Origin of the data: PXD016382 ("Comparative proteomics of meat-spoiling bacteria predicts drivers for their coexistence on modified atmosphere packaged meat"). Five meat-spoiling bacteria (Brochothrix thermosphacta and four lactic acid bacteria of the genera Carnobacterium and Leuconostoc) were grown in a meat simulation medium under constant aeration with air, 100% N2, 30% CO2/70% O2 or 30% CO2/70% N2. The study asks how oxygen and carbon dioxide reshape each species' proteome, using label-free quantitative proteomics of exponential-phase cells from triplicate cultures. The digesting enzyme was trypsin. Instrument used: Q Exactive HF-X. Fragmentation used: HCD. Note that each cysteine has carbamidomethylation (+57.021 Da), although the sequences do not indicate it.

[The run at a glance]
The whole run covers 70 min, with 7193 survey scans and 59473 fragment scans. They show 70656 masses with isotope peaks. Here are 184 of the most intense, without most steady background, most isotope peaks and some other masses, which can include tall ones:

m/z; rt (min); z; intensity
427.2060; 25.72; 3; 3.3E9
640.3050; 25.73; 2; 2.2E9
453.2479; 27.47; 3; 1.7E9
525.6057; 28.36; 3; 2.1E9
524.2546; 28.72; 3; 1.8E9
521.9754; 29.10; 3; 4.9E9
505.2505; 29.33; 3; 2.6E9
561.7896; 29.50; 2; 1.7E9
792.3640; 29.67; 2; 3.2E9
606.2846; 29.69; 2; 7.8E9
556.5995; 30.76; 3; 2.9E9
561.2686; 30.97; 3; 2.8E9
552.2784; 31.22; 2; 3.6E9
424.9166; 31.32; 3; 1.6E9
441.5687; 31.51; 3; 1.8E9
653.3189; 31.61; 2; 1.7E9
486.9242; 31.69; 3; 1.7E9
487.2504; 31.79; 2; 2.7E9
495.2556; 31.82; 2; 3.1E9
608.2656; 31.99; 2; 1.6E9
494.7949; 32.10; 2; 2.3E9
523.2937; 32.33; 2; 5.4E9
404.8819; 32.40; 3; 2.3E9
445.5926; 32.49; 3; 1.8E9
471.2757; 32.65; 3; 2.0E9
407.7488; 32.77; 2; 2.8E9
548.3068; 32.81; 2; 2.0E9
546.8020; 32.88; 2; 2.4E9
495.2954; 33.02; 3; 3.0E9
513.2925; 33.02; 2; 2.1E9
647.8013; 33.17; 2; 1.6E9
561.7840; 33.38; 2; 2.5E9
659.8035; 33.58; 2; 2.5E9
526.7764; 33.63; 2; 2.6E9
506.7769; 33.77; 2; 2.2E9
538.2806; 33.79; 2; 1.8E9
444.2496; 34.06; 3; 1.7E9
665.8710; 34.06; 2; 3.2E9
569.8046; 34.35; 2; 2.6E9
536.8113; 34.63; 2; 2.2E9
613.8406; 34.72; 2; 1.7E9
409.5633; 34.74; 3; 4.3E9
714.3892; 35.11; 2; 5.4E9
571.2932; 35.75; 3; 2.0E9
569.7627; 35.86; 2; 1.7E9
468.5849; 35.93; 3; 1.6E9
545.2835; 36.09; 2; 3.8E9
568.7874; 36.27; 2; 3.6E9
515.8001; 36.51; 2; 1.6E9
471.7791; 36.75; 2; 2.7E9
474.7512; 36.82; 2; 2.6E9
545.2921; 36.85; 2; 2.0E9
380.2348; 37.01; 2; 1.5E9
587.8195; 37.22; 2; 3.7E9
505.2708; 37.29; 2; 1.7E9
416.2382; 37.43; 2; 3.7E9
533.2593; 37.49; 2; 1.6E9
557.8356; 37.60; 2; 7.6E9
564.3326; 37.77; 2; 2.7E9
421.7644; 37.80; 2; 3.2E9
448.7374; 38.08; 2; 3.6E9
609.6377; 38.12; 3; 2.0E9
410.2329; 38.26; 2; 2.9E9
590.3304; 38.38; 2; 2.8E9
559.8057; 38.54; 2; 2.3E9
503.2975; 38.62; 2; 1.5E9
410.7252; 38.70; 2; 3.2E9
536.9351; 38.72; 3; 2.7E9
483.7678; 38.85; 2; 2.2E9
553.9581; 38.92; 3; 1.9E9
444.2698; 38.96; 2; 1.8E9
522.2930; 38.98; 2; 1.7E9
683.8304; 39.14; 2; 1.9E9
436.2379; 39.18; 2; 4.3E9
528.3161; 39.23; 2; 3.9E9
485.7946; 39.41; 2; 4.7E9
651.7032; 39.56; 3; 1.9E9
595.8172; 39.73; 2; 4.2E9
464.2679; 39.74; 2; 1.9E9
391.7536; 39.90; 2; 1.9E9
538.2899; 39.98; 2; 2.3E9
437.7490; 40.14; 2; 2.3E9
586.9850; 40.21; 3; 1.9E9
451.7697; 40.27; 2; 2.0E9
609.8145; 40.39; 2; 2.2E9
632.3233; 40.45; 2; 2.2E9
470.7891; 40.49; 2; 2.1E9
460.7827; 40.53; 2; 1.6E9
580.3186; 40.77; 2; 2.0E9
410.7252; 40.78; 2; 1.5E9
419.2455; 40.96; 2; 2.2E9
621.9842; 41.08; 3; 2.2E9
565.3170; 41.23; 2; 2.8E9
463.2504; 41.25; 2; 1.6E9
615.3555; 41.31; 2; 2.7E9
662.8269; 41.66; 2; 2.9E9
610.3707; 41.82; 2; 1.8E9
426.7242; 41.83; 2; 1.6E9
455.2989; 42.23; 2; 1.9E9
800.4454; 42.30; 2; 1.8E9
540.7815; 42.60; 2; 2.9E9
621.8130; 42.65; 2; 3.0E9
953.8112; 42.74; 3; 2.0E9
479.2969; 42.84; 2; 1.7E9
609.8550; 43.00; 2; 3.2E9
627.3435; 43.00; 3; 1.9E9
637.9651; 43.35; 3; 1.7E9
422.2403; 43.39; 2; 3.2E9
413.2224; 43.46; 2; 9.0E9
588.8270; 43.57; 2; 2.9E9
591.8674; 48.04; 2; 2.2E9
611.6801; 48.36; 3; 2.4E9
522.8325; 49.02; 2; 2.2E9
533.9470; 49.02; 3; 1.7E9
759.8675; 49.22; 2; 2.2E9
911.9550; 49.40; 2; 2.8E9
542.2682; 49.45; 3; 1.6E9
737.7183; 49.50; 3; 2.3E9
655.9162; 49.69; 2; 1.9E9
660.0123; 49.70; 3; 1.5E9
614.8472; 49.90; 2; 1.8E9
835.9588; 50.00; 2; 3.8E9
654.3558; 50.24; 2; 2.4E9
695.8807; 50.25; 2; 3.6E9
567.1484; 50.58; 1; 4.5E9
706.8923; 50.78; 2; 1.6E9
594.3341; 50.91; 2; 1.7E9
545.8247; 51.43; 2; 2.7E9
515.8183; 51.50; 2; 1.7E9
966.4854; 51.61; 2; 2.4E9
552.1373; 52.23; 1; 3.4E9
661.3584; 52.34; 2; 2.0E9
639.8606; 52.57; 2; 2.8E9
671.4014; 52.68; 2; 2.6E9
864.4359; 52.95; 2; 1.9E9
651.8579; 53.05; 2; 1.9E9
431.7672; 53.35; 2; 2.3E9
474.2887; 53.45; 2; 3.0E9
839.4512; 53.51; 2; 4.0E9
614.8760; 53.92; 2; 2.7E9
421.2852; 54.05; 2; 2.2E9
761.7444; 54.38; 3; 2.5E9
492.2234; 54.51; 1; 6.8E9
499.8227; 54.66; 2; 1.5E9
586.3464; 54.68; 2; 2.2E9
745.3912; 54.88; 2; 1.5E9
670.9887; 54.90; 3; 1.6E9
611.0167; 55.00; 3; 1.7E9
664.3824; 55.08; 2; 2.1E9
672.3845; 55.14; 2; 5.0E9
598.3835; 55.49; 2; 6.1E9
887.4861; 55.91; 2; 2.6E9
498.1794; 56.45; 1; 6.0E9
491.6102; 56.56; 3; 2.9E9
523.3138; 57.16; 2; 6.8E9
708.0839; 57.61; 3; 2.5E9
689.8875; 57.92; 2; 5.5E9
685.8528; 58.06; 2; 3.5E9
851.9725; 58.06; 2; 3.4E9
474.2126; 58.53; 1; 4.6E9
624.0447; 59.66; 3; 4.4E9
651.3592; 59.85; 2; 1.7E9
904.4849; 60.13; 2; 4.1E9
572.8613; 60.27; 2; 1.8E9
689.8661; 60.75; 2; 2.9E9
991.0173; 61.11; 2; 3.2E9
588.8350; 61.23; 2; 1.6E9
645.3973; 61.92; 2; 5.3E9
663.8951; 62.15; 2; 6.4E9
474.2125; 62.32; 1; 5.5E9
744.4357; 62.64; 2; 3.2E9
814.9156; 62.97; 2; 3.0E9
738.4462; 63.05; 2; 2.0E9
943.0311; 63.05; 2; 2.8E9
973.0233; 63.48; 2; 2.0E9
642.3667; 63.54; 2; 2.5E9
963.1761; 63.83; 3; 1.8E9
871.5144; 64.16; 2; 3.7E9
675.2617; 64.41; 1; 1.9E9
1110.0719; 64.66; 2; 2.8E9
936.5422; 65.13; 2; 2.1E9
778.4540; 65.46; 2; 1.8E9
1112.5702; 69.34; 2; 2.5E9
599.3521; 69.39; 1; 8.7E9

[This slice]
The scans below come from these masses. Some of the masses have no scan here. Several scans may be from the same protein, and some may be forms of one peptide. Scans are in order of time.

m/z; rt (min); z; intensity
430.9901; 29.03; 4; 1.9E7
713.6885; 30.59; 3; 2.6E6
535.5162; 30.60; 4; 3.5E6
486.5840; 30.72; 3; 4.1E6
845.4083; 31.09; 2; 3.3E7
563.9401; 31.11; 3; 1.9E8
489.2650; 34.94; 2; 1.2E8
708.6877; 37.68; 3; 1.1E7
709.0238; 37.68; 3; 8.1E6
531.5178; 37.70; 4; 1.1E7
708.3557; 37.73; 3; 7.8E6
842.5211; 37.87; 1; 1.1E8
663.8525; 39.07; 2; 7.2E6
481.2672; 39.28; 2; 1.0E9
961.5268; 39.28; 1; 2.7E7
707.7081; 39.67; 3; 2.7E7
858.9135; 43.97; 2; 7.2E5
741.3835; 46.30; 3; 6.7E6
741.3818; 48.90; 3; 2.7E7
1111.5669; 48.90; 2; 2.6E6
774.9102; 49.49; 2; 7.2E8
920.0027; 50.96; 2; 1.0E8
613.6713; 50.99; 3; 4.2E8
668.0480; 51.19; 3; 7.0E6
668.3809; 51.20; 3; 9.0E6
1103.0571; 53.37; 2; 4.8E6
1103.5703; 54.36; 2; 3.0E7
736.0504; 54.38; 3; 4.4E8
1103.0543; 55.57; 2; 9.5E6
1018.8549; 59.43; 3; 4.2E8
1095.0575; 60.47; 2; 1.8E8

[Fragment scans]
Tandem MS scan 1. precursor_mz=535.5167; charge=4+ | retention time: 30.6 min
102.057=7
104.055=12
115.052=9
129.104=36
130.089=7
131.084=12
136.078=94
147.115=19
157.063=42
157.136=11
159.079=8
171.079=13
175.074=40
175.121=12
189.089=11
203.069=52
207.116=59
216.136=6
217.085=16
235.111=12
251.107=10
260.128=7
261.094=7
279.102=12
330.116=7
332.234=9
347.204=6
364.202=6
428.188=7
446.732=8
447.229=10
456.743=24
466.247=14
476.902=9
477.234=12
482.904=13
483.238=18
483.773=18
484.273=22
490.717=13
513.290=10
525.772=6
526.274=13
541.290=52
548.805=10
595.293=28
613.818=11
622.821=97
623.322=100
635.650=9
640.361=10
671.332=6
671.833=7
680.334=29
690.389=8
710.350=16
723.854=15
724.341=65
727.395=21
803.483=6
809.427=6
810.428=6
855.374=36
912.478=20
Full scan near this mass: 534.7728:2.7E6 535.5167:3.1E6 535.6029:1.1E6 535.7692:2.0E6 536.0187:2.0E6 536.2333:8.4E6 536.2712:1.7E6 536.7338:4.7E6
Interpretation: AYSKTDM[Oxidation]TEAIGQSVGHTAR
Probability correct: 0.90
Other contenders: none found
Peak identities: 102.057 immonium E, 104.055 immonium M, 136.078 immonium Y, 175.121 y_1, 207.116 a_2, 235.111 b_2, 364.202 y_7^2+, 456.743 y_9^2+, 484.273 y_4, 513.290 y_10^2+, 541.290 y_5, 548.805 y_11^2+, 635.650 y_18^3+, 640.361 y_6, 727.395 y_7, 912.478 y_9

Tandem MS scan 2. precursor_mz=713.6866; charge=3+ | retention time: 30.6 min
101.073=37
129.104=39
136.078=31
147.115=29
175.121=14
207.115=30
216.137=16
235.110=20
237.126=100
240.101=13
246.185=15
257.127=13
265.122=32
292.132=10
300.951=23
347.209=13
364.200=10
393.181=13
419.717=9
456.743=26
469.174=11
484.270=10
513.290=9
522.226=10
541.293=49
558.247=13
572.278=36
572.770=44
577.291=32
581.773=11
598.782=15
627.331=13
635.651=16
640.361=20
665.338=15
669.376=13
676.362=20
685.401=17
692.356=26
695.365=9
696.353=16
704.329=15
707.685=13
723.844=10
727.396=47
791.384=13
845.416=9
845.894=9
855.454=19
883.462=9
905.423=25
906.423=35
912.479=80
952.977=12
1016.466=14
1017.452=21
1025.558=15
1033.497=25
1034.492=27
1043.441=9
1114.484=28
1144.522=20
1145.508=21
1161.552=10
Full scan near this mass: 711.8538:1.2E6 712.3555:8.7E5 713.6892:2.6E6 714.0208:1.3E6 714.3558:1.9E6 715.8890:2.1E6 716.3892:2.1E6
Same neutral mass as scan 1, at another charge and at about the same time. Shared peaks include scan 1's y_5, y_6, y_7, y_7^2+, y_9, y_9^2+, y_10^2+ and y_18^3+.
Interpretation: AYSKTDM[Oxidation]TEAIGQSVGHTAR
Probability correct: 0.99
Other contenders: none found
Peak identities: 101.073 immonium Q, 136.078 immonium Y, 175.121 y_1, 207.115 a_2, 235.110 b_2, 347.209 y_3, 364.200 y_7^2+, 419.717 y_8-NH3^2+, 456.743 y_9^2+, 484.270 y_4, 513.290 y_10^2+, 522.226 b_9^2+, 541.293 y_5, 635.651 y_18^3+, 640.361 y_6, 692.356 precursor-CH4SO^3+, 707.685 precursor-H2O^3+, 727.396 y_7, 791.384 b_15-NH3^2+, 845.416 y_16^2+, 855.454 y_8, 912.479 y_9, 952.977 y_18^2+, 1025.558 y_10, 1034.492 y_19^2+, 1043.441 b_9, 1114.484 b_10
Further peaks fit a co-eluting peptide: TYQQNDVSDEVK, 2+, precursor 713.34. Ions: 147.115 y_1, 246.185 y_2, 265.122 b_2, 393.181 b_3, 577.291 y_5, 676.362 y_6, 1033.497 y_9, 1161.552 y_10

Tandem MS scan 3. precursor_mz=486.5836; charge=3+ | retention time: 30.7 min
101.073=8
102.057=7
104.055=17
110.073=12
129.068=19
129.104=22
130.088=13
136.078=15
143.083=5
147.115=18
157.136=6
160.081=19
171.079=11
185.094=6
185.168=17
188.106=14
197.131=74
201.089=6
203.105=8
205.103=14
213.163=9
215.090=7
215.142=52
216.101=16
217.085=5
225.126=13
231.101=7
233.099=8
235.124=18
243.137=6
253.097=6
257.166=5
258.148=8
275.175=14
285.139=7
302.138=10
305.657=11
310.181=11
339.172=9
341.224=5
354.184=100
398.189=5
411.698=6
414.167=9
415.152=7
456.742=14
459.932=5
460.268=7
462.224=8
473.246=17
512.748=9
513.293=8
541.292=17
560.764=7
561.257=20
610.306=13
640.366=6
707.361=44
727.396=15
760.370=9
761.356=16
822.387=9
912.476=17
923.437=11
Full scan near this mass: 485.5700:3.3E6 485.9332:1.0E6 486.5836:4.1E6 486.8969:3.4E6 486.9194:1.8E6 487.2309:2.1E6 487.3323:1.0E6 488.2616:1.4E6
Against scan 1, this peptide measures about 681.31 Da lighter. Shared peaks include that scan's y_5, y_6, y_7, y_9 and y_9^2+.
Interpretation: MTEAIGQSVGHTAR
Probability correct: 0.80
Other contenders: none found
Peak identities: 101.073 immonium Q, 102.057 immonium E, 104.055 immonium M, 110.073 immonium H, 205.103 a_2, 215.090 b_2-H2O, 233.099 b_2, 456.742 y_9^2+, 541.292 y_5, 640.366 y_6, 727.396 y_7, 912.476 y_9

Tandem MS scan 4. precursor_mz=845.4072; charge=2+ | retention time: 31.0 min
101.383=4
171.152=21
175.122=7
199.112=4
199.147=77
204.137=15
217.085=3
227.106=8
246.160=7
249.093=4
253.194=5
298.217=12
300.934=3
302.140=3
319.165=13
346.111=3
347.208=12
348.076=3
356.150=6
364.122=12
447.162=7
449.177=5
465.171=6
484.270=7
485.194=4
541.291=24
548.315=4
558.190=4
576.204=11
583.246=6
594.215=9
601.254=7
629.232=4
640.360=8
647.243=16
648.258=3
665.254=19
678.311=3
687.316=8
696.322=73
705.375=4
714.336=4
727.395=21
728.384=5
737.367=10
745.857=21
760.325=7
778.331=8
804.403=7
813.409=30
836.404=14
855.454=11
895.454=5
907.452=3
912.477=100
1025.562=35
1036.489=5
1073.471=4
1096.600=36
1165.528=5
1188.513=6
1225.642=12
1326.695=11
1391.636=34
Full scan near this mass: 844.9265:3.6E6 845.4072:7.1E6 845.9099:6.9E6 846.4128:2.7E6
Compared with scan 1, the neutral mass is about 449.24 Da lighter. Recurring here: that scan's y_1, y_4, y_5, y_6, y_7 and y_9.
Interpretation: TDM[Oxidation]TEAIGQSVGHTAR
Probability correct: 0.99
Other contenders: none found
Peak identities: 175.122 y_1, 217.085 b_2, 246.160 y_2, 249.093 M[Oxidation]T internal, 302.140 TEA internal, 346.111 b_3-H2O, 347.208 y_3, 364.122 b_3, 447.162 b_4-H2O, 449.177 M[Oxidation]TEA internal, 465.171 b_4, 484.270 y_4, 541.291 y_5, 576.204 b_5-H2O, 594.215 b_5, 601.254 b_6-CH4SO, 640.360 y_6, 647.243 b_6-H2O, 665.254 b_6, 714.336 b_7-CH4SO, 727.395 y_7, 737.367 y_14^2+, 760.325 b_7-H2O, 778.331 b_7, 813.409 precursor-CH4SO^2+, 836.404 precursor-H2O^2+, 855.454 y_8, 895.454 y_9-NH3, 912.477 y_9, 1025.562 y_10, 1096.600 y_11, 1225.642 y_12, 1326.695 y_13

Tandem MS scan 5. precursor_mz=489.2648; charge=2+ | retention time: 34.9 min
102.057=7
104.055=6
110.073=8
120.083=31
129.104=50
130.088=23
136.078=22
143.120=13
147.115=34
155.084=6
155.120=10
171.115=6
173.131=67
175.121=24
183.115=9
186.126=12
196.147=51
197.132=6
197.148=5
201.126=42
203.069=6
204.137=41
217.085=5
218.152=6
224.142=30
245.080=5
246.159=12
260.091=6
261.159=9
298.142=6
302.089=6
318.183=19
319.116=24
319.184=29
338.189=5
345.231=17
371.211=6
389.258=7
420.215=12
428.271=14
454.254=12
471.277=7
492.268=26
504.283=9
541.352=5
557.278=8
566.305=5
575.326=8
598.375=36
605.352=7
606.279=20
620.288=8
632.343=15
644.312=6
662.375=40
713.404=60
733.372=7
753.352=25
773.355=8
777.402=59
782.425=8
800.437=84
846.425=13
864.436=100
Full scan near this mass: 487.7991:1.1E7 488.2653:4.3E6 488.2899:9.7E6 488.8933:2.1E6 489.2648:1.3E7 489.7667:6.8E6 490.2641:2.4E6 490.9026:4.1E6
Interpretation: ISDGLM[Oxidation]VAR
Probability correct: 0.99
Other contenders: none found
Peak identities: 104.055 immonium M, 173.131 a_2, 175.121 y_1, 183.115 b_2-H2O, 201.126 b_2, 246.159 y_2, 260.091 SDG internal, 298.142 b_3-H2O, 345.231 y_3, 492.268 y_4, 541.352 y_5-CH4SO, 598.375 y_6-CH4SO, 605.352 y_5, 662.375 y_6, 713.404 y_7-CH4SO, 777.402 y_7, 800.437 y_8-CH4SO, 846.425 y_8-H2O, 864.436 y_8

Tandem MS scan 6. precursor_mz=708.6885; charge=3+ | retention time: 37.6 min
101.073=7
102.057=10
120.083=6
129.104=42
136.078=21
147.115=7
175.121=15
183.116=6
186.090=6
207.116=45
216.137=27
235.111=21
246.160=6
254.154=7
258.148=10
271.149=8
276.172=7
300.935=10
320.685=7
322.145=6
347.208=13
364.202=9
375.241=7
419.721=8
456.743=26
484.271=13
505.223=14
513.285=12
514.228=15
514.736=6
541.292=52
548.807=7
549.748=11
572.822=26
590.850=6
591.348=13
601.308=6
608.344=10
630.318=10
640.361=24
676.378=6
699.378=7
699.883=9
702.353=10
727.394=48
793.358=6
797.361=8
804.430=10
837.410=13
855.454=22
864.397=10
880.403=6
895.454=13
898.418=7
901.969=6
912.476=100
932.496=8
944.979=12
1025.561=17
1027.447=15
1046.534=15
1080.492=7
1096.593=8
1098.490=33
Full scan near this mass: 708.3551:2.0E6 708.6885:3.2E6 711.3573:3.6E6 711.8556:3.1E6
Interpretation: AYSKTDMTEAIGQSVGHTAR via the M+1 peak
Probability correct: 0.99
Other contenders: none found
Peak identities: 101.073 immonium Q, 102.057 immonium E, 136.078 immonium Y, 175.121 y_1, 186.090 GQ internal, 207.116 a_2, 216.137 SK internal, 235.111 b_2, 246.160 y_2, 271.149 y_5^2+, 320.685 y_6^2+, 322.145 b_3, 347.208 y_3, 364.202 y_7^2+, 419.721 y_8-NH3^2+, 456.743 y_9^2+, 484.271 y_4, 505.223 b_9-H2O^2+, 513.285 y_10^2+, 514.228 b_9^2+, 541.292 y_5, 548.807 y_11^2+, 549.748 b_10^2+, 601.308 y_17^3+, 630.318 y_18^3+, 640.361 y_6, 702.353 precursor-H2O^3+, 727.394 y_7, 797.361 b_7, 837.410 y_16^2+, 855.454 y_8, 880.403 b_8-H2O, 895.454 y_9-NH3, 898.418 b_8, 912.476 y_9, 944.979 y_18^2+, 1025.561 y_10, 1027.447 b_9, 1080.492 b_10-H2O, 1096.593 y_11, 1098.490 b_10

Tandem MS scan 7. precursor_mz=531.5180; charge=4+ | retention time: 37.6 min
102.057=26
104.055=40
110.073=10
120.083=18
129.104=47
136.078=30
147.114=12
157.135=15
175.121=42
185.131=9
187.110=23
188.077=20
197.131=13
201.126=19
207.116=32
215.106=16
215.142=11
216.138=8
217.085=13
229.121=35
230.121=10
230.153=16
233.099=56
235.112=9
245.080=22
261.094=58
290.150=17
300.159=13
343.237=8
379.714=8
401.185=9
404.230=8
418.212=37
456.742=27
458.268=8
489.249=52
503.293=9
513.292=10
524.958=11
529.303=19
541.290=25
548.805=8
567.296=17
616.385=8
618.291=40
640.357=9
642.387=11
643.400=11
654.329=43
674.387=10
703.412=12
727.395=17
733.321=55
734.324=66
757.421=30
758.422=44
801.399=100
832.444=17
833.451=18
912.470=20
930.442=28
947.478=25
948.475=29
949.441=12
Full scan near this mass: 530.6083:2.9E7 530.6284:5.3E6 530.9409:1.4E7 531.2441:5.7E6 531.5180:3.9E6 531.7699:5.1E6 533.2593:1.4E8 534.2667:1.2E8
Against scan 1, this peptide measures about 15.99 Da lighter. Shared peaks include scan 1's y_1, y_5, y_6, y_7, y_9, y_9^2+, y_10^2+ and y_11^2+.
Interpretation: AYSKTDMTEAIGQSVGHTAR
Probability correct: 0.90
Other contenders: none found
Peak identities: 102.057 immonium E, 104.055 immonium M, 110.073 immonium H, 136.078 immonium Y, 175.121 y_1, 207.116 a_2, 235.112 b_2, 456.742 y_9^2+, 513.292 y_10^2+, 541.290 y_5, 548.805 y_11^2+, 640.357 y_6, 727.395 y_7, 912.470 y_9, 930.442 b_18-H2O^2+
Further peaks fit a co-eluting peptide: TKIDALDVDEAQDR, 3+, precursor 530.27. Ions: 230.153 b_2, 290.150 y_2, 343.237 b_3, 418.212 y_3, 458.268 b_4, 489.249 y_4, 529.303 b_5, 618.291 y_5, 642.387 b_6, 733.321 y_6, 757.421 b_7

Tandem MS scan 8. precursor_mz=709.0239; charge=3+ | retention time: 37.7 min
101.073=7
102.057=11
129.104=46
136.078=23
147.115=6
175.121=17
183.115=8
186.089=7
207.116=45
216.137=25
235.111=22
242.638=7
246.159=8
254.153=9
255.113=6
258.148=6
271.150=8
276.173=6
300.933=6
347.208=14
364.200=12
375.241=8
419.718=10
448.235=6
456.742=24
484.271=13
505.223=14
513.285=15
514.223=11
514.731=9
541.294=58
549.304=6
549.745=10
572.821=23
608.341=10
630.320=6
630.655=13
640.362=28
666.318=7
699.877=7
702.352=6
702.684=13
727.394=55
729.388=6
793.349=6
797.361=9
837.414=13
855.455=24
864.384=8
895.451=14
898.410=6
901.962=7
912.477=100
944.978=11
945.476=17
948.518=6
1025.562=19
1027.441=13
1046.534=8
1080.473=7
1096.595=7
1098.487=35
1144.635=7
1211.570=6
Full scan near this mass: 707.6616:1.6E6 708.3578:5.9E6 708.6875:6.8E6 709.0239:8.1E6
Interpretation: AYSKTDMTEAIGQSVGHTAR via the M+2 peak
Probability correct: 0.99
Other contenders: none found
Peak identities: 101.073 immonium Q, 102.057 immonium E, 136.078 immonium Y, 175.121 y_1, 186.089 GQ internal, 207.116 a_2, 216.137 SK internal, 235.111 b_2, 242.638 y_4^2+, 246.159 y_2, 271.150 y_5^2+, 347.208 y_3, 364.200 y_7^2+, 419.718 y_8-NH3^2+, 456.742 y_9^2+, 484.271 y_4, 505.223 b_9-H2O^2+, 513.285 y_10^2+, 541.294 y_5, 549.745 b_10^2+, 630.320 y_18^3+, 630.655 y_18^3+ isotope, 640.362 y_6, 666.318 b_6, 702.352 precursor-H2O^3+, 702.684 precursor-NH3^3+, 727.394 y_7, 797.361 b_7, 837.414 y_16^2+, 855.455 y_8, 895.451 y_9-NH3, 898.410 b_8, 912.477 y_9, 944.978 y_18^2+, 945.476 y_18^2+ isotope, 1025.562 y_10, 1080.473 b_10-H2O, 1096.595 y_11, 1098.487 b_10, 1211.570 b_11

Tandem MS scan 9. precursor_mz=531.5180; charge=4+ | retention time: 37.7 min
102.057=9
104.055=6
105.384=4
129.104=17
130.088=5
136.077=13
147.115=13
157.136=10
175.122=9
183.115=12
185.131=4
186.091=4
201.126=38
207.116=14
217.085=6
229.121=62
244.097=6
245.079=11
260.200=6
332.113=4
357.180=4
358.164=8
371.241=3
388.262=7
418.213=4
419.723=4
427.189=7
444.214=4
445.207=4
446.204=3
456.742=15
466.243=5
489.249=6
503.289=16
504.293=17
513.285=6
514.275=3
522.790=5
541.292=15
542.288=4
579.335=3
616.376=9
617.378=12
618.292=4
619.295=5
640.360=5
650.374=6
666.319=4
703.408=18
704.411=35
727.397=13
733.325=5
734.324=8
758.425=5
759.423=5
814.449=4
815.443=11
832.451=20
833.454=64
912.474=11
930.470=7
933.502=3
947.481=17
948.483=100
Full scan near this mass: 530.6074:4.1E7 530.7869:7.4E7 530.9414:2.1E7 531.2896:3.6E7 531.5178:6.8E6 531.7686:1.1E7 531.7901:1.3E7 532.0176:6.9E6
Same precursor as scan 7 and at about the same time. The peaks in common include that scan's y_1, y_5, y_6, y_7, y_9, y_9^2+ and y_10^2+.
Interpretation: AYSKTDMTEAIGQSVGHTAR
Probability correct: 0.90
Other contenders: none found
Peak identities: 102.057 immonium E, 104.055 immonium M, 136.077 immonium Y, 175.122 y_1, 207.116 a_2, 419.723 y_8-NH3^2+, 456.742 y_9^2+, 513.285 y_10^2+, 541.292 y_5, 640.360 y_6, 666.319 b_6, 727.397 y_7, 912.474 y_9
Further peaks fit a co-eluting peptide: TKIDALDVDEAQDR, 3+, precursor 530.27. Ions: 418.213 y_3, 489.249 y_4, 618.292 y_5, 733.325 y_6

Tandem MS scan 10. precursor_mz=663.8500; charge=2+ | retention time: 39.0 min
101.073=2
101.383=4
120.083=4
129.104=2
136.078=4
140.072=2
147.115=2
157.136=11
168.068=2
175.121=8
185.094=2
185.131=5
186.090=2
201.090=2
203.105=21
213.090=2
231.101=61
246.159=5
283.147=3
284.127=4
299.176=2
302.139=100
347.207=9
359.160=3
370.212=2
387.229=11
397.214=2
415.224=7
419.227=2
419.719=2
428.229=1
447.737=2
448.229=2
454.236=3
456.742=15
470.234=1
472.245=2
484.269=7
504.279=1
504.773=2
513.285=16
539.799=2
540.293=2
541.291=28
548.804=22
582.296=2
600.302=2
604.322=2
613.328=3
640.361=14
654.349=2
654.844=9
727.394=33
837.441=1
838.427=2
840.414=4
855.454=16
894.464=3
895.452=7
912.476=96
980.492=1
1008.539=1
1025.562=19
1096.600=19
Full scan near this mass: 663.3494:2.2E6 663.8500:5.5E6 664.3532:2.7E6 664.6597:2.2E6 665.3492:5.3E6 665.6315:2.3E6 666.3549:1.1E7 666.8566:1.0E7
Compared with scan 7, this peptide measures about 796.36 Da lighter. Shared peaks include scan 7's y_1, y_5, y_6, y_7, y_9, y_9^2+, y_10^2+ and y_11^2+.
Interpretation: TEAIGQSVGHTAR
Probability correct: 0.99
Other contenders: none found
Peak identities: 101.073 immonium Q, 157.136 AI-CO internal, 175.121 y_1, 185.131 AI internal, 186.090 GQ internal, 201.090 EA internal, 203.105 a_2, 213.090 b_2-H2O, 231.101 b_2, 246.159 y_2, 284.127 b_3-H2O, 299.176 IGQ internal, 302.139 b_3, 347.207 y_3, 370.212 AIGQ internal, 387.229 a_4, 397.214 b_4-H2O, 415.224 b_4, 419.227 y_8-H2O^2+, 419.719 y_8-NH3^2+, 428.229 y_8^2+, 447.737 y_9-H2O^2+, 448.229 y_9-NH3^2+, 454.236 b_5-H2O, 456.742 y_9^2+, 472.245 b_5, 484.269 y_4, 504.279 y_10-H2O^2+, 504.773 y_10-NH3^2+, 513.285 y_10^2+, 539.799 y_11-H2O^2+, 540.293 y_11-NH3^2+, 541.291 y_5, 548.804 y_11^2+, 582.296 b_6-H2O, 600.302 b_6, 604.322 y_12-H2O^2+, 613.328 y_12^2+, 640.361 y_6, 654.844 precursor-H2O^2+, 727.394 y_7, 837.441 y_8-H2O, 838.427 y_8-NH3, 855.454 y_8, 894.464 y_9-H2O, 895.452 y_9-NH3, 912.476 y_9, 980.492 b_10, 1008.539 y_10-NH3, 1025.562 y_10, 1096.600 y_11

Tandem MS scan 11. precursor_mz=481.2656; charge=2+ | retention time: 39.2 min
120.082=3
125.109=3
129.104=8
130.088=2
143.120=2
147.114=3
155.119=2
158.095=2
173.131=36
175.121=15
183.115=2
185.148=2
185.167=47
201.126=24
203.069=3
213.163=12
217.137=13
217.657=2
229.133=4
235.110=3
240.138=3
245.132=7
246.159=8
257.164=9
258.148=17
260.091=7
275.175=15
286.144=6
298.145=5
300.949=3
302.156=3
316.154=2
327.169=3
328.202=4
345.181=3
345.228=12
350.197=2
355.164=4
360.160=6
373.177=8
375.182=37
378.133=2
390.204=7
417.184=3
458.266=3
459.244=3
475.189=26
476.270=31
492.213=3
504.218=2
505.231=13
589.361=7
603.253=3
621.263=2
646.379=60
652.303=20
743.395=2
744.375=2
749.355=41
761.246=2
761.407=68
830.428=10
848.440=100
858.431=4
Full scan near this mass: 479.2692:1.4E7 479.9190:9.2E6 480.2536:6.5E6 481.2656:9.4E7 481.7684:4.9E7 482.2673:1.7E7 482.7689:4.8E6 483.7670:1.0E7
Against scan 5, this peptide measures about 16.00 Da lighter. The peaks in common include scan 5's b_2, y_1, y_2 and y_3. Moved by the same mass: scan 5's y_4 to 476.270, y_5 to 589.361, y_6 to 646.379, y_7 to 761.407, y_8 to 848.440.
Interpretation: ISDGLMVAR
Probability correct: 0.99
Other contenders: none found
Peak identities: 158.095 y_1-NH3, 173.131 a_2, 175.121 y_1, 183.115 b_2-H2O, 201.126 b_2, 203.069 SD internal, 229.133 y_2-NH3, 246.159 y_2, 260.091 SDG internal, 286.144 DGL internal, 298.145 b_3-H2O, 302.156 GLM internal, 316.154 b_3, 328.202 y_3-NH3, 345.181 a_4, 345.228 y_3, 355.164 b_4-H2O, 373.177 b_4, 417.184 DGLM internal, 459.244 y_4-NH3, 476.270 y_4, 589.361 y_5, 646.379 y_6, 743.395 y_7-H2O, 744.375 y_7-NH3, 761.407 y_7, 830.428 y_8-H2O, 848.440 y_8
Further peaks fit a co-eluting peptide: LVPFDDQK, 2+, precursor 481.26. Ions: 147.114 y_1, 213.163 b_2, 275.175 y_2, 390.204 y_3, 505.231 y_4, 652.303 y_5, 749.355 y_6

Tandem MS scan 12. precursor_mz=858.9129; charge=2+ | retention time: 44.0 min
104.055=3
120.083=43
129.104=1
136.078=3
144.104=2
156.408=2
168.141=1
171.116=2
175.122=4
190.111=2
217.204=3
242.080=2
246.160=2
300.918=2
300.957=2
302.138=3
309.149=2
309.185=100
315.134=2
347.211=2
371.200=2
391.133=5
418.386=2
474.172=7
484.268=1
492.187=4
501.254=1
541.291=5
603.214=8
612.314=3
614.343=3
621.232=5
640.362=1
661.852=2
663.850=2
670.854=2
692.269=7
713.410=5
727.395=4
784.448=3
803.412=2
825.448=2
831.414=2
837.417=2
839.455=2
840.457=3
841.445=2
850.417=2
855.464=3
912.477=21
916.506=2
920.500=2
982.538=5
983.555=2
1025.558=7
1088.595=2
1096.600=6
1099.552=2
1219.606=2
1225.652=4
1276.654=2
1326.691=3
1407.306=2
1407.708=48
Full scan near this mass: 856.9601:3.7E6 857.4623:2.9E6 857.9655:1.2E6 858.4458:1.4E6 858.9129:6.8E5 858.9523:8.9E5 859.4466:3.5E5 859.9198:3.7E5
Compared with scan 4, this peptide measures about 27.01 Da heavier. Recurring here: scan 4's y_5, y_6, y_7, y_9, y_10, y_11, y_12 and y_13. Shifted by that mass: scan 4's b_3 to 391.133, b_4 to 492.187, b_5 to 621.232, b_6 to 692.269.
Interpretation: [Carbamyl]-TDMTEAIGQSVGHTAR
Probability correct: 0.90
Other contenders: none found
Peak identities: 104.055 immonium M, 175.122 y_1, 242.080 b_2-H2O, 246.160 y_2, 302.138 TEA internal, 347.211 y_3, 371.200 EAIG internal, 391.133 b_3, 474.172 b_4-H2O, 484.268 y_4, 492.187 b_4, 541.291 y_5, 603.214 b_5-H2O, 621.232 b_5, 640.362 y_6, 663.850 y_13^2+, 692.269 b_6, 727.395 y_7, 912.477 y_9, 1025.558 y_10, 1096.600 y_11, 1225.652 y_12, 1326.691 y_13

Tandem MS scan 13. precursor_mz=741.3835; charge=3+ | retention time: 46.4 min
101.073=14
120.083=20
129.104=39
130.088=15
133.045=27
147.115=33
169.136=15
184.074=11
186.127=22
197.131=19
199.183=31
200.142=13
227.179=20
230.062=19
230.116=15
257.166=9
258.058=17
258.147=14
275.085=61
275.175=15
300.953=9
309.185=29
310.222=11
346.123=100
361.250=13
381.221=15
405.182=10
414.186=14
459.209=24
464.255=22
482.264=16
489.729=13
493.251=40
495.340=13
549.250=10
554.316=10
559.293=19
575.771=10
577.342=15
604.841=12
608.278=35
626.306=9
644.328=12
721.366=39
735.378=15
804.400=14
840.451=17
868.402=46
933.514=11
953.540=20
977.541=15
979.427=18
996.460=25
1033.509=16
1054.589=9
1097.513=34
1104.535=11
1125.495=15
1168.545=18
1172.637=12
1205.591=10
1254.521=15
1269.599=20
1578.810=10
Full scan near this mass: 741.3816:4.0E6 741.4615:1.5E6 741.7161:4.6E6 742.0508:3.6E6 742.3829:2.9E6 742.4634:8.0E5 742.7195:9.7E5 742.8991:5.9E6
Interpretation: CNALGKPVITATQM[Oxidation]LDSMQK
Probability correct: 0.99
Other contenders: none found
Peak identities: 101.073 immonium Q, 129.104 y_1-H2O, 130.088 y_1-NH3, 133.045 a_1, 147.115 y_1, 169.136 PV-CO internal, 186.127 GK internal, 197.131 PV internal, 230.116 TQ internal, 257.166 y_2-H2O, 258.058 b_2-NH3, 258.147 y_2-NH3, 275.085 b_2, 275.175 y_2, 346.123 b_3, 459.209 b_4, 489.729 y_8-H2O^2+, 493.251 y_4, 554.316 b_11-H2O^2+, 575.771 y_10-H2O^2+, 604.841 b_12-H2O^2+, 608.278 y_5, 644.328 b_6, 721.366 y_6, 735.378 precursor-H2O^3+, 804.400 y_7-CH4SO, 840.451 b_8, 868.402 y_7, 953.540 b_9, 979.427 y_8-NH3, 996.460 y_8, 1033.509 y_9-CH4SO, 1054.589 b_10, 1097.513 y_9, 1168.545 y_10, 1269.599 y_11, 1578.810 y_14

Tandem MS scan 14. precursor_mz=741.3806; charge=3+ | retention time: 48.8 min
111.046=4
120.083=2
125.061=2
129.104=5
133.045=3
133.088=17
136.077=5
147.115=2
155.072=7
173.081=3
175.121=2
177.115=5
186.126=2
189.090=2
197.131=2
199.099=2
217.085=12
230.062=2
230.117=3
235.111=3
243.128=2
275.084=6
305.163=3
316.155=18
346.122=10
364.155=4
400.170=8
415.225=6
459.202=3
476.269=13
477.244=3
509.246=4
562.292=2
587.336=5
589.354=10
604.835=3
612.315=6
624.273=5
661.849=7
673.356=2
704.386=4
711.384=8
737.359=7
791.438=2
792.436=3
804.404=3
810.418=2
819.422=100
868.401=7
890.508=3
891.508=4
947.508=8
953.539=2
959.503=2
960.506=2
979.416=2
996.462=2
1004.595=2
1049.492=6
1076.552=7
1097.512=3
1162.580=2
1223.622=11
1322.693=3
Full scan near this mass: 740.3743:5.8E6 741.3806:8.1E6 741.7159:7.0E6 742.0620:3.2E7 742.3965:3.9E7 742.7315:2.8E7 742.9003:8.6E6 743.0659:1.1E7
The same precursor as scan 13, but 2 min later. A modification may sit on another residue here, which would move the fragments between the two sites. The peaks in common include that scan's b_2, b_3, b_9, y_1, y_7, y_8 and y_9.
Interpretation: CNALGKPVITATQMLDSM[Oxidation]QK
Probability correct: 0.90
Other contenders: none found
Peak identities: 129.104 y_1-H2O, 133.045 a_1, 147.115 y_1, 275.084 b_2, 346.122 b_3, 509.246 y_4, 604.835 b_12-H2O^2+, 624.273 y_5, 673.356 y_6-CH4SO, 737.359 y_6, 804.404 y_7-CH4SO, 868.401 y_7, 953.539 b_9, 996.462 y_8, 1097.512 y_9
Further peaks fit a co-eluting peptide: YAELIVSTGVNVSK, 2+, precursor 740.42. Ions: 235.111 b_2, 364.155 b_3, 477.244 b_4, 791.438 y_8, 890.508 y_9

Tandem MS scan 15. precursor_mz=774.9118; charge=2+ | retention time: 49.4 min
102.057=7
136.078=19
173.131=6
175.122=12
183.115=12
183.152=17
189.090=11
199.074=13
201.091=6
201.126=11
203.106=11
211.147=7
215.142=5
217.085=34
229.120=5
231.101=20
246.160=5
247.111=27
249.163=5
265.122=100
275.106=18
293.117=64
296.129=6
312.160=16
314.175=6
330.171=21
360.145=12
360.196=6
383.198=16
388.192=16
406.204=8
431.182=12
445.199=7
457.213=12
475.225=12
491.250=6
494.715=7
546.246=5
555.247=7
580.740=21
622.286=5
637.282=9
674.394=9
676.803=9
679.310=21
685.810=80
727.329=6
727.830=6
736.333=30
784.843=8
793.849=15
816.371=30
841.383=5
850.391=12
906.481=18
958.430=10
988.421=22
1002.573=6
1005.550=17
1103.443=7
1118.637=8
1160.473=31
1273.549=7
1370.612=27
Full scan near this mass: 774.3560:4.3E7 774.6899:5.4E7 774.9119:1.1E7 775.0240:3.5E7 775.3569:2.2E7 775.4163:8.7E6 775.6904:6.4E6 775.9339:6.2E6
Interpretation: TEEALVNQDAFALK
Probability correct: 0.90
Other contenders: none found
Peak identities: 102.057 immonium E, 203.106 a_2, 231.101 b_2, 360.145 b_3, 431.182 b_4, 906.481 y_8, 1005.550 y_9, 1118.637 y_10
Further peaks fit a co-eluting peptide: EYLSELDTPIGDGDHGMNMAR, 3+, precursor 774.36. Ions: 175.122 y_1, 246.160 y_2, 293.117 b_2, 406.204 b_3, 491.250 y_4, 622.286 y_5, 679.310 y_6, 816.371 y_7, 850.391 b_7, 988.421 y_9, 1160.473 y_11, 1370.612 y_13

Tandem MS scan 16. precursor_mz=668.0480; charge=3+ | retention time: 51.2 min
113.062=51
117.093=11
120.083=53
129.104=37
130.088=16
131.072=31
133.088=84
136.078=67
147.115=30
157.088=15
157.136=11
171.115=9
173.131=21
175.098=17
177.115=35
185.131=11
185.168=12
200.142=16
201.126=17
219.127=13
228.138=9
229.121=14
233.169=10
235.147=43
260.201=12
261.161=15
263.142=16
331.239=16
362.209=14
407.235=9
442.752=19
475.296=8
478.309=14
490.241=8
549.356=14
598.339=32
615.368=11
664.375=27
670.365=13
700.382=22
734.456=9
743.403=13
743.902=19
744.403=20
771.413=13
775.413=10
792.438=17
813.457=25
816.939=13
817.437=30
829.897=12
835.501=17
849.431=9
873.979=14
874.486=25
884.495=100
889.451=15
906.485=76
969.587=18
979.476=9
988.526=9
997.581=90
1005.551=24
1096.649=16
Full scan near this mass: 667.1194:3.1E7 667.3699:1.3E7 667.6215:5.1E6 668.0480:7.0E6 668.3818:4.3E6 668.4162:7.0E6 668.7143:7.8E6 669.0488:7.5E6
Compared with scan 15, this peptide measures about 453.31 Da heavier. Recurring here: scan 15's y_8 and y_9. Moved by the same mass: scan 15's b_3 to 813.457 (b_7 here), b_4 to 884.495 (b_8 here).
Interpretation: IAIRTEEALVNQDAFALK
Probability correct: 0.99
Other contenders: none found
Peak identities: 120.083 immonium F, 129.104 y_1-H2O, 130.088 y_1-NH3, 147.115 y_1, 157.136 a_2, 185.131 b_2, 260.201 y_2, 331.239 y_3, 407.235 b_7^2+, 442.752 b_8^2+, 478.309 y_4, 664.375 y_6, 775.413 y_7-NH3, 792.438 y_7, 813.457 b_7, 884.495 b_8, 889.451 y_8-NH3, 906.485 y_8, 969.587 a_9, 988.526 y_9-NH3, 997.581 b_9, 1005.551 y_9, 1096.649 b_10

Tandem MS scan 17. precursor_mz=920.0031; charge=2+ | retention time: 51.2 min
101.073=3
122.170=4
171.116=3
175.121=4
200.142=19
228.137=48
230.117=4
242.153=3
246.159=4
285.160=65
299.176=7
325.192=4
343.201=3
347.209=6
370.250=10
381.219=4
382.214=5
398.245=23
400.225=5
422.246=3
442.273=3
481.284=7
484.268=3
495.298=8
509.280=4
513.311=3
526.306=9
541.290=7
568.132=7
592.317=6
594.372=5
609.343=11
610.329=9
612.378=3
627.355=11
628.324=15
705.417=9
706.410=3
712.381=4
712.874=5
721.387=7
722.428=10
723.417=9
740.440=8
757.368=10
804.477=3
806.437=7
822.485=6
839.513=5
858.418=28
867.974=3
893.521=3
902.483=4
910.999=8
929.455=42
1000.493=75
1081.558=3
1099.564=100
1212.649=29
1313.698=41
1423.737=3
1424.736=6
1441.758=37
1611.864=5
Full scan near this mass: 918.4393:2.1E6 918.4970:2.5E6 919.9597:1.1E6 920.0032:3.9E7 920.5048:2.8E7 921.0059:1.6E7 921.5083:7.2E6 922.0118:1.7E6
Interpretation: NLGIQTIVAATESGHTAR
Probability correct: 0.99
Other contenders: none found
Peak identities: 101.073 immonium Q, 171.116 LG internal, 175.121 y_1, 200.142 a_2, 228.137 b_2, 230.117 QT internal, 242.153 IQ internal, 246.159 y_2, 285.160 b_3, 299.176 GIQ internal, 325.192 IQT-H2O internal, 343.201 IQT internal, 347.209 y_3, 370.250 a_4, 381.219 b_4-NH3, 398.245 b_4, 400.225 GIQT internal, 442.273 QTIV internal, 484.268 y_4, 509.280 b_5-NH3, 526.306 b_5, 541.290 y_5, 609.343 b_6-H2O, 610.329 b_6-NH3, 627.355 b_6, 628.324 y_6, 712.381 y_14-H2O^2+, 712.874 y_14-NH3^2+, 721.387 y_14^2+, 722.428 b_7-H2O, 723.417 b_7-NH3, 740.440 b_7, 757.368 y_7, 806.437 y_16^2+, 822.485 b_8-NH3, 839.513 b_8, 858.418 y_8, 893.521 b_9-NH3, 910.999 precursor-H2O^2+, 929.455 y_9, 1000.493 y_10, 1081.558 y_11-H2O, 1099.564 y_11, 1212.649 y_12, 1313.698 y_13, 1423.737 y_14-H2O, 1424.736 y_14-NH3, 1441.758 y_14, 1611.864 y_16

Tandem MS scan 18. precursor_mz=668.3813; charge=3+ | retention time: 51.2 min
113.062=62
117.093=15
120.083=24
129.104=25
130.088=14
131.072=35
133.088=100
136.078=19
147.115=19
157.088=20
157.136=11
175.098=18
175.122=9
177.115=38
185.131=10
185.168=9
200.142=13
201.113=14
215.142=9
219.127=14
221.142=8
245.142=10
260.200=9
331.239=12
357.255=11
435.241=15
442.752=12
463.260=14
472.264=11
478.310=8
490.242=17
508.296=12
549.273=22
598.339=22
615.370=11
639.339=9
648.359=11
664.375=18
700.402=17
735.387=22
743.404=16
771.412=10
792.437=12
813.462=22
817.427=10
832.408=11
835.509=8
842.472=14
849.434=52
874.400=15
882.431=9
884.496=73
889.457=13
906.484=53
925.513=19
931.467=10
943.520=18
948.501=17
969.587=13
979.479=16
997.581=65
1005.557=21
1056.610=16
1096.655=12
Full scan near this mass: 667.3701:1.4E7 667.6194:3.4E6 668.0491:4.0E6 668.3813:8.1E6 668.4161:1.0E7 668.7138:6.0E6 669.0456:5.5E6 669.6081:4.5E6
Interpretation: IAIRTEEALVNQDAFALK via the M+1 peak
Probability correct: 0.99
Other contenders: none found
Peak identities: 120.083 immonium F, 129.104 y_1-H2O, 130.088 y_1-NH3, 147.115 y_1, 157.136 a_2, 185.131 b_2, 260.200 y_2, 331.239 y_3, 442.752 b_8^2+, 478.310 y_4, 664.375 y_6, 792.437 y_7, 813.462 b_7, 884.496 b_8, 889.457 y_8-NH3, 906.484 y_8, 969.587 a_9, 997.581 b_9, 1005.557 y_9, 1096.655 b_10

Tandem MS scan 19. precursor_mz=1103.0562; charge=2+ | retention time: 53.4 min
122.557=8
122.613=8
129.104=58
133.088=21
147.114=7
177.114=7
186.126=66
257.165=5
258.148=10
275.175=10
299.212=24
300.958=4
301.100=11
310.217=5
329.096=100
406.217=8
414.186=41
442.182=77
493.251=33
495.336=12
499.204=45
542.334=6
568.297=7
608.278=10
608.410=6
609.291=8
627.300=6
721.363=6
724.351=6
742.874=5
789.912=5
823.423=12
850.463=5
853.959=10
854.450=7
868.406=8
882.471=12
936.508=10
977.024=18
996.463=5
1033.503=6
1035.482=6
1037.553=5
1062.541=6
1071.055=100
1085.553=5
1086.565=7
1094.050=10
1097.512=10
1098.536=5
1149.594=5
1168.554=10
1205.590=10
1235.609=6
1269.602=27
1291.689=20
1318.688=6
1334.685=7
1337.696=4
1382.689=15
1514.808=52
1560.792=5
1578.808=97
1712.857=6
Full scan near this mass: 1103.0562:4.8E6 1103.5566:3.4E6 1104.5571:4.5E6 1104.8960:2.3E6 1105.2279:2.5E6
Relative to scan 14, the neutral mass is about 17.02 Da lighter. Shared peaks include scan 14's y_1, y_7, y_8 and y_9. Moved by the same mass: scan 14's b_3 to 329.096, b_9 to 936.508.
Interpretation: CN[Ammonia-loss]ALGKPVITATQM[Oxidation]LDSMQK
Probability correct: 0.75
Other contenders: none found
Peak identities: 129.104 y_1-H2O, 147.114 y_1, 186.126 GK internal, 257.165 y_2-H2O, 258.148 y_2-NH3, 275.175 y_2, 299.212 LGK internal, 301.100 a_3, 310.217 PVI internal, 329.096 b_3, 406.217 y_3, 414.186 a_4, 442.182 b_4, 493.251 y_4, 499.204 b_5, 608.278 y_5, 609.291 b_6-H2O, 627.300 b_6, 721.363 y_6, 724.351 b_7, 742.874 b_14^2+, 789.912 y_14^2+, 823.423 b_8, 850.463 y_16-CH4SO^2+, 853.959 y_15^2+, 868.406 y_7, 882.471 y_16^2+, 936.508 b_9, 996.463 y_8, 1037.553 b_10, 1071.055 precursor-CH4SO^2+, 1094.050 precursor-H2O^2+, 1097.512 y_9, 1168.554 y_10, 1269.602 y_11, 1318.688 y_12-CH4SO, 1337.696 b_13, 1382.689 y_12, 1514.808 y_14-CH4SO, 1560.792 y_14-H2O, 1578.808 y_14, 1712.857 b_16

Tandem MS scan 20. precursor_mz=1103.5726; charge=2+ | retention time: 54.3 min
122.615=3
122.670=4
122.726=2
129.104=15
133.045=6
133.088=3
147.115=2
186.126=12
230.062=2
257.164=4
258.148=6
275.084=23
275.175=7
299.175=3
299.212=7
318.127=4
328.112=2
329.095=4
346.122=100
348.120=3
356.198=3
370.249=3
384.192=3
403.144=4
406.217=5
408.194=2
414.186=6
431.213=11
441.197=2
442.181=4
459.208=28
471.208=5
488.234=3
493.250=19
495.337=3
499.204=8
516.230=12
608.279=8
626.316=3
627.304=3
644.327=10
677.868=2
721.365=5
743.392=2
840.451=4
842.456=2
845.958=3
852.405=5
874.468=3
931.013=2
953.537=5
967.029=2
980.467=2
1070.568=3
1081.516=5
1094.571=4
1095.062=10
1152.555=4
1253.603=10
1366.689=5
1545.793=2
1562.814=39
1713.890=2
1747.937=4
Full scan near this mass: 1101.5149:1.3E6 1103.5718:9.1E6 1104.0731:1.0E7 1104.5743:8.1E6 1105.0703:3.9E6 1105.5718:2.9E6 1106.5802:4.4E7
Compared with scan 14, this peptide measures about 15.99 Da lighter. Recurring here: that scan's b_2, b_3, b_9 and y_1. Shifted by that mass: scan 14's y_4 to 493.250, y_5 to 608.279, y_6 to 721.365, y_7 to 852.405, y_8 to 980.467.
Interpretation: CNALGKPVITATQMLDSMQK
Probability correct: 0.99
Other contenders: none found
Peak identities: 129.104 y_1-H2O, 133.045 a_1, 147.115 y_1, 186.126 GK internal, 257.164 y_2-H2O, 258.148 y_2-NH3, 275.084 b_2, 275.175 y_2, 299.175 NAL internal, 299.212 LGK internal, 318.127 a_3, 328.112 b_3-H2O, 329.095 b_3-NH3, 346.122 b_3, 356.198 NALG internal, 370.249 ALGK internal, 406.217 y_3, 431.213 a_4, 441.197 b_4-H2O, 442.181 b_4-NH3, 459.208 b_4, 488.234 a_5, 493.250 y_4, 499.204 b_5-NH3, 516.230 b_5, 608.279 y_5, 626.316 b_6-H2O, 627.304 y_11^2+, 644.327 b_6, 677.868 b_13^2+, 721.365 y_6, 743.392 b_14^2+, 840.451 b_8, 845.958 y_15^2+, 852.405 y_7, 874.468 y_16^2+, 931.013 y_17^2+, 953.537 b_9, 980.467 y_8, 1081.516 y_9, 1094.571 precursor-H2O^2+, 1095.062 precursor-NH3^2+, 1152.555 y_10, 1253.603 y_11, 1366.689 y_12, 1545.793 y_14-NH3, 1562.814 y_14, 1713.890 b_16, 1747.937 y_16

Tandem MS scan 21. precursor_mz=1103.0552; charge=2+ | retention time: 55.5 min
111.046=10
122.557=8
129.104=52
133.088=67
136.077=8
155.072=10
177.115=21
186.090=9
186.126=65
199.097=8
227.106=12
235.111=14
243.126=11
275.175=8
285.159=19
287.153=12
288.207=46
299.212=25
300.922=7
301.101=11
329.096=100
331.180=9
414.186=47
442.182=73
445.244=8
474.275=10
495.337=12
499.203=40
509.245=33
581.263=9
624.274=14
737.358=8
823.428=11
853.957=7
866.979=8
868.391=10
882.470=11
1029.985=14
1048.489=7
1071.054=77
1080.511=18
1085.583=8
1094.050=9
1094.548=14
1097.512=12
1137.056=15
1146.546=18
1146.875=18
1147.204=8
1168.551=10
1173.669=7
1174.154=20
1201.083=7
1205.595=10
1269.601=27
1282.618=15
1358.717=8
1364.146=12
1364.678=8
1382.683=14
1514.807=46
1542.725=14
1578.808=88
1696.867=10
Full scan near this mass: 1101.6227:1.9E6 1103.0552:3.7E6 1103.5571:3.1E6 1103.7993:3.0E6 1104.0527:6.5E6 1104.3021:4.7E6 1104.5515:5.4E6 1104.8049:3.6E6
Against scan 14, the neutral mass is about 17.02 Da lighter. Recurring here: scan 14's y_4, y_5, y_6 and y_9. Shifted by that mass: that scan's b_3 to 329.096.
Interpretation: CN[Ammonia-loss]ALGKPVITATQMLDSM[Oxidation]QK
Probability correct: 0.75
Other contenders: none found
Peak identities: 129.104 y_1-H2O, 275.175 y_2, 299.212 LGK internal, 301.101 a_3, 329.096 b_3, 414.186 a_4, 442.182 b_4, 445.244 y_4-CH4SO, 499.203 b_5, 509.245 y_4, 624.274 y_5, 737.358 y_6, 823.428 b_8, 853.957 y_15^2+, 882.470 y_16^2+, 1071.054 precursor-CH4SO^2+, 1094.050 precursor-H2O^2+, 1094.548 precursor-NH3^2+, 1097.512 y_9, 1168.551 y_10, 1205.595 y_11-CH4SO, 1269.601 y_11, 1364.678 y_12-H2O, 1382.683 y_12, 1514.807 y_14-CH4SO, 1578.808 y_14, 1696.867 b_16

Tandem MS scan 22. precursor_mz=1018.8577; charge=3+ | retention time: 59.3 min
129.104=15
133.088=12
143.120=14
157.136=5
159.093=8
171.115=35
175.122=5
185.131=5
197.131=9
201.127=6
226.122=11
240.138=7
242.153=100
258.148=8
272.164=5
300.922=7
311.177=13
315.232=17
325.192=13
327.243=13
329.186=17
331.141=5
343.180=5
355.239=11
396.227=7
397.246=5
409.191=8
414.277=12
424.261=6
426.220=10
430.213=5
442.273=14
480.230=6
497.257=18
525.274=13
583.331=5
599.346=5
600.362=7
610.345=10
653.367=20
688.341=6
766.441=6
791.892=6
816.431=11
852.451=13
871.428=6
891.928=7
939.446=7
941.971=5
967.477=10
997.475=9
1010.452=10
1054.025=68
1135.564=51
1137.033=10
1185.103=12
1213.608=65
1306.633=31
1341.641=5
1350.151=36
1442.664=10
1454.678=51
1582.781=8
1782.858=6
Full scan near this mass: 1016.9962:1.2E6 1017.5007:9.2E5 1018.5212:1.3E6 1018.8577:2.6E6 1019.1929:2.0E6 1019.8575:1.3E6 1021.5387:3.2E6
Interpretation: GLALSWGVYPQVAEKPSSTDDMFNLATR via the M+1 peak
Probability correct: 0.90
Other contenders: none found
Peak identities: 143.120 a_2, 157.136 LA-CO internal, 159.093 immonium W, 171.115 b_2, 175.122 y_1, 185.131 LA internal, 201.127 LS internal, 226.122 PQ internal, 240.138 EK-H2O internal, 242.153 b_3, 258.148 EK internal, 272.164 ALS internal, 311.177 AEK-H2O internal, 325.192 PQV internal, 327.243 a_4, 329.186 AEK internal, 343.180 WGV internal, 355.239 b_4, 396.227 PQVA internal, 414.277 a_5, 424.261 b_5-H2O, 430.213 SWGV internal, 442.273 b_5, 525.274 PQVAE internal, 610.345 b_6-H2O, 653.367 PQVAEK internal, 766.441 b_8-H2O, 791.892 y_14^2+, 852.451 y_7, 891.928 y_16^2+, 967.477 y_8, 1054.025 y_19^2+, 1135.564 y_20^2+, 1185.103 y_21^2+, 1213.608 y_22^2+, 1306.633 y_23^2+, 1341.641 y_24-NH3^2+, 1350.151 y_24^2+, 1454.678 y_13, 1582.781 y_14, 1782.858 y_16

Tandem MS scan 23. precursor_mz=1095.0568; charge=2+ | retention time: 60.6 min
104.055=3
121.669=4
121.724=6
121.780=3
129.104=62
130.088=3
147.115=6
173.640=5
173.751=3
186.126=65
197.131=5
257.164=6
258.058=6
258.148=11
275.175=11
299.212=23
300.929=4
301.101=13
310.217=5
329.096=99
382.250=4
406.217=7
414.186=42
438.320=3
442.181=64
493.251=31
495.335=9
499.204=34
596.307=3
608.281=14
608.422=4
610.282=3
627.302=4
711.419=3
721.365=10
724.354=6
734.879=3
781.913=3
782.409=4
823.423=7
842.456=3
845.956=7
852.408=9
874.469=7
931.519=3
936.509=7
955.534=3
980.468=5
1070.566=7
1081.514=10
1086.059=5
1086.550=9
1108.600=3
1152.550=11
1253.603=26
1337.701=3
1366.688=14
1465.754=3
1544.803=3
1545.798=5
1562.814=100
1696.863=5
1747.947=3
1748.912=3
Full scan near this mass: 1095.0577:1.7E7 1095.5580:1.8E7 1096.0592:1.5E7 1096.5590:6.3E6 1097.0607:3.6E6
Against scan 20, this peptide measures about 17.03 Da lighter. Recurring here: that scan's y_8, y_9, y_10, y_11, y_12, y_14, y_15^2+ and y_16^2+. Shifted by that mass: that scan's b_2 to 258.058, b_3 to 329.096, b_4 to 442.181, b_5 to 499.204, b_6 to 627.302.
Interpretation: CN[Ammonia-loss]ALGKPVITATQMLDSMQK
Probability correct: 0.75
Other contenders: none found
Peak identities: 104.055 immonium M, 129.104 y_1-H2O, 130.088 y_1-NH3, 147.115 y_1, 186.126 GK internal, 197.131 PV internal, 257.164 y_2-H2O, 258.058 b_2, 258.148 y_2-NH3, 275.175 y_2, 299.212 LGK internal, 301.101 a_3, 310.217 PVI internal, 329.096 b_3, 382.250 GKPV internal, 406.217 y_3, 414.186 a_4, 442.181 b_4, 493.251 y_4, 499.204 b_5, 608.281 y_5, 627.302 b_6, 721.365 y_6, 724.354 b_7, 734.879 b_14^2+, 781.913 y_14^2+, 782.409 b_15-H2O^2+, 823.423 b_8, 845.956 y_15^2+, 852.408 y_7, 874.469 y_16^2+, 936.509 b_9, 980.468 y_8, 1081.514 y_9, 1086.059 precursor-H2O^2+, 1086.550 precursor-NH3^2+, 1108.600 b_11, 1152.550 y_10, 1253.603 y_11, 1337.701 b_13, 1366.688 y_12, 1465.754 y_13, 1544.803 y_14-H2O, 1545.798 y_14-NH3, 1562.814 y_14, 1696.863 b_16

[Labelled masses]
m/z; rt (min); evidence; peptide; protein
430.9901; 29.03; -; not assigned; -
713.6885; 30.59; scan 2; AYSKTDM[Oxidation]TEAIGQSVGHTAR; pyk
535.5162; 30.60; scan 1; AYSKTDM[Oxidation]TEAIGQSVGHTAR; pyk
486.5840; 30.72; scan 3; MTEAIGQSVGHTAR (uncertain); pyk, if the peptide is right
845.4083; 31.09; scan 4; TDM[Oxidation]TEAIGQSVGHTAR; pyk
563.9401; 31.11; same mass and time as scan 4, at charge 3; TDM[Oxidation]TEAIGQSVGHTAR; pyk
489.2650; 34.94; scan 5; ISDGLM[Oxidation]VAR; pyk
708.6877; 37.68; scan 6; AYSKTDMTEAIGQSVGHTAR via the M+1 peak; pyk
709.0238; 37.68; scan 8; AYSKTDMTEAIGQSVGHTAR via the M+2 peak; pyk
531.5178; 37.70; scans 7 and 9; AYSKTDMTEAIGQSVGHTAR; pyk
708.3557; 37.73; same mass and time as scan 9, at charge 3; AYSKTDMTEAIGQSVGHTAR; pyk
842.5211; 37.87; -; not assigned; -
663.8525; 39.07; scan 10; TEAIGQSVGHTAR; pyk
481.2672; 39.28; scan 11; ISDGLMVAR; pyk
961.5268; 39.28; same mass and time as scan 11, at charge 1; ISDGLMVAR; pyk
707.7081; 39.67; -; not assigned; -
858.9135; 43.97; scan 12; [Carbamyl]-TDMTEAIGQSVGHTAR; pyk
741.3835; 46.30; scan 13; CNALGKPVITATQM[Oxidation]LDSMQK; pyk
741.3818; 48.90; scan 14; CNALGKPVITATQMLDSM[Oxidation]QK; pyk
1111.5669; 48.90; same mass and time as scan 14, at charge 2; CNALGKPVITATQMLDSM[Oxidation]QK; pyk
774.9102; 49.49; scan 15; TEEALVNQDAFALK; pyk
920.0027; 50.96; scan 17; NLGIQTIVAATESGHTAR; pyk
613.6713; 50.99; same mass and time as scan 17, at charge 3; NLGIQTIVAATESGHTAR; pyk
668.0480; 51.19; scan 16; IAIRTEEALVNQDAFALK; pyk
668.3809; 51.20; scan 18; IAIRTEEALVNQDAFALK via the M+1 peak; pyk
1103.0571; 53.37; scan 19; CN[Ammonia-loss]ALGKPVITATQM[Oxidation]LDSMQK (uncertain); pyk, if the peptide is right
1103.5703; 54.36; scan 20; CNALGKPVITATQMLDSMQK; pyk
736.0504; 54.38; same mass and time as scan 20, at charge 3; CNALGKPVITATQMLDSMQK; pyk
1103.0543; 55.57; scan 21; CN[Ammonia-loss]ALGKPVITATQMLDSM[Oxidation]QK (uncertain); pyk, if the peptide is right
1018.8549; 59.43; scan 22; GLALSWGVYPQVAEKPSSTDDMFNLATR via the M+1 peak; pyk
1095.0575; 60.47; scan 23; CN[Ammonia-loss]ALGKPVITATQMLDSMQK (uncertain); pyk, if the peptide is right

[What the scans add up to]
- Scans 1, 2, 4, 5, 6, 7, 8, 9, 10, 11, 12, 13, 14, 15, 16, 17, 18, 20 and 22: 9 peptides of Pyruvate kinase (pyk, A0A2R8A0K1). These scans cover residues 236-244, 267-286, 331-386 and 409-436 of its 585 residues. Scans 3, 19, 21 and 23 may belong here too.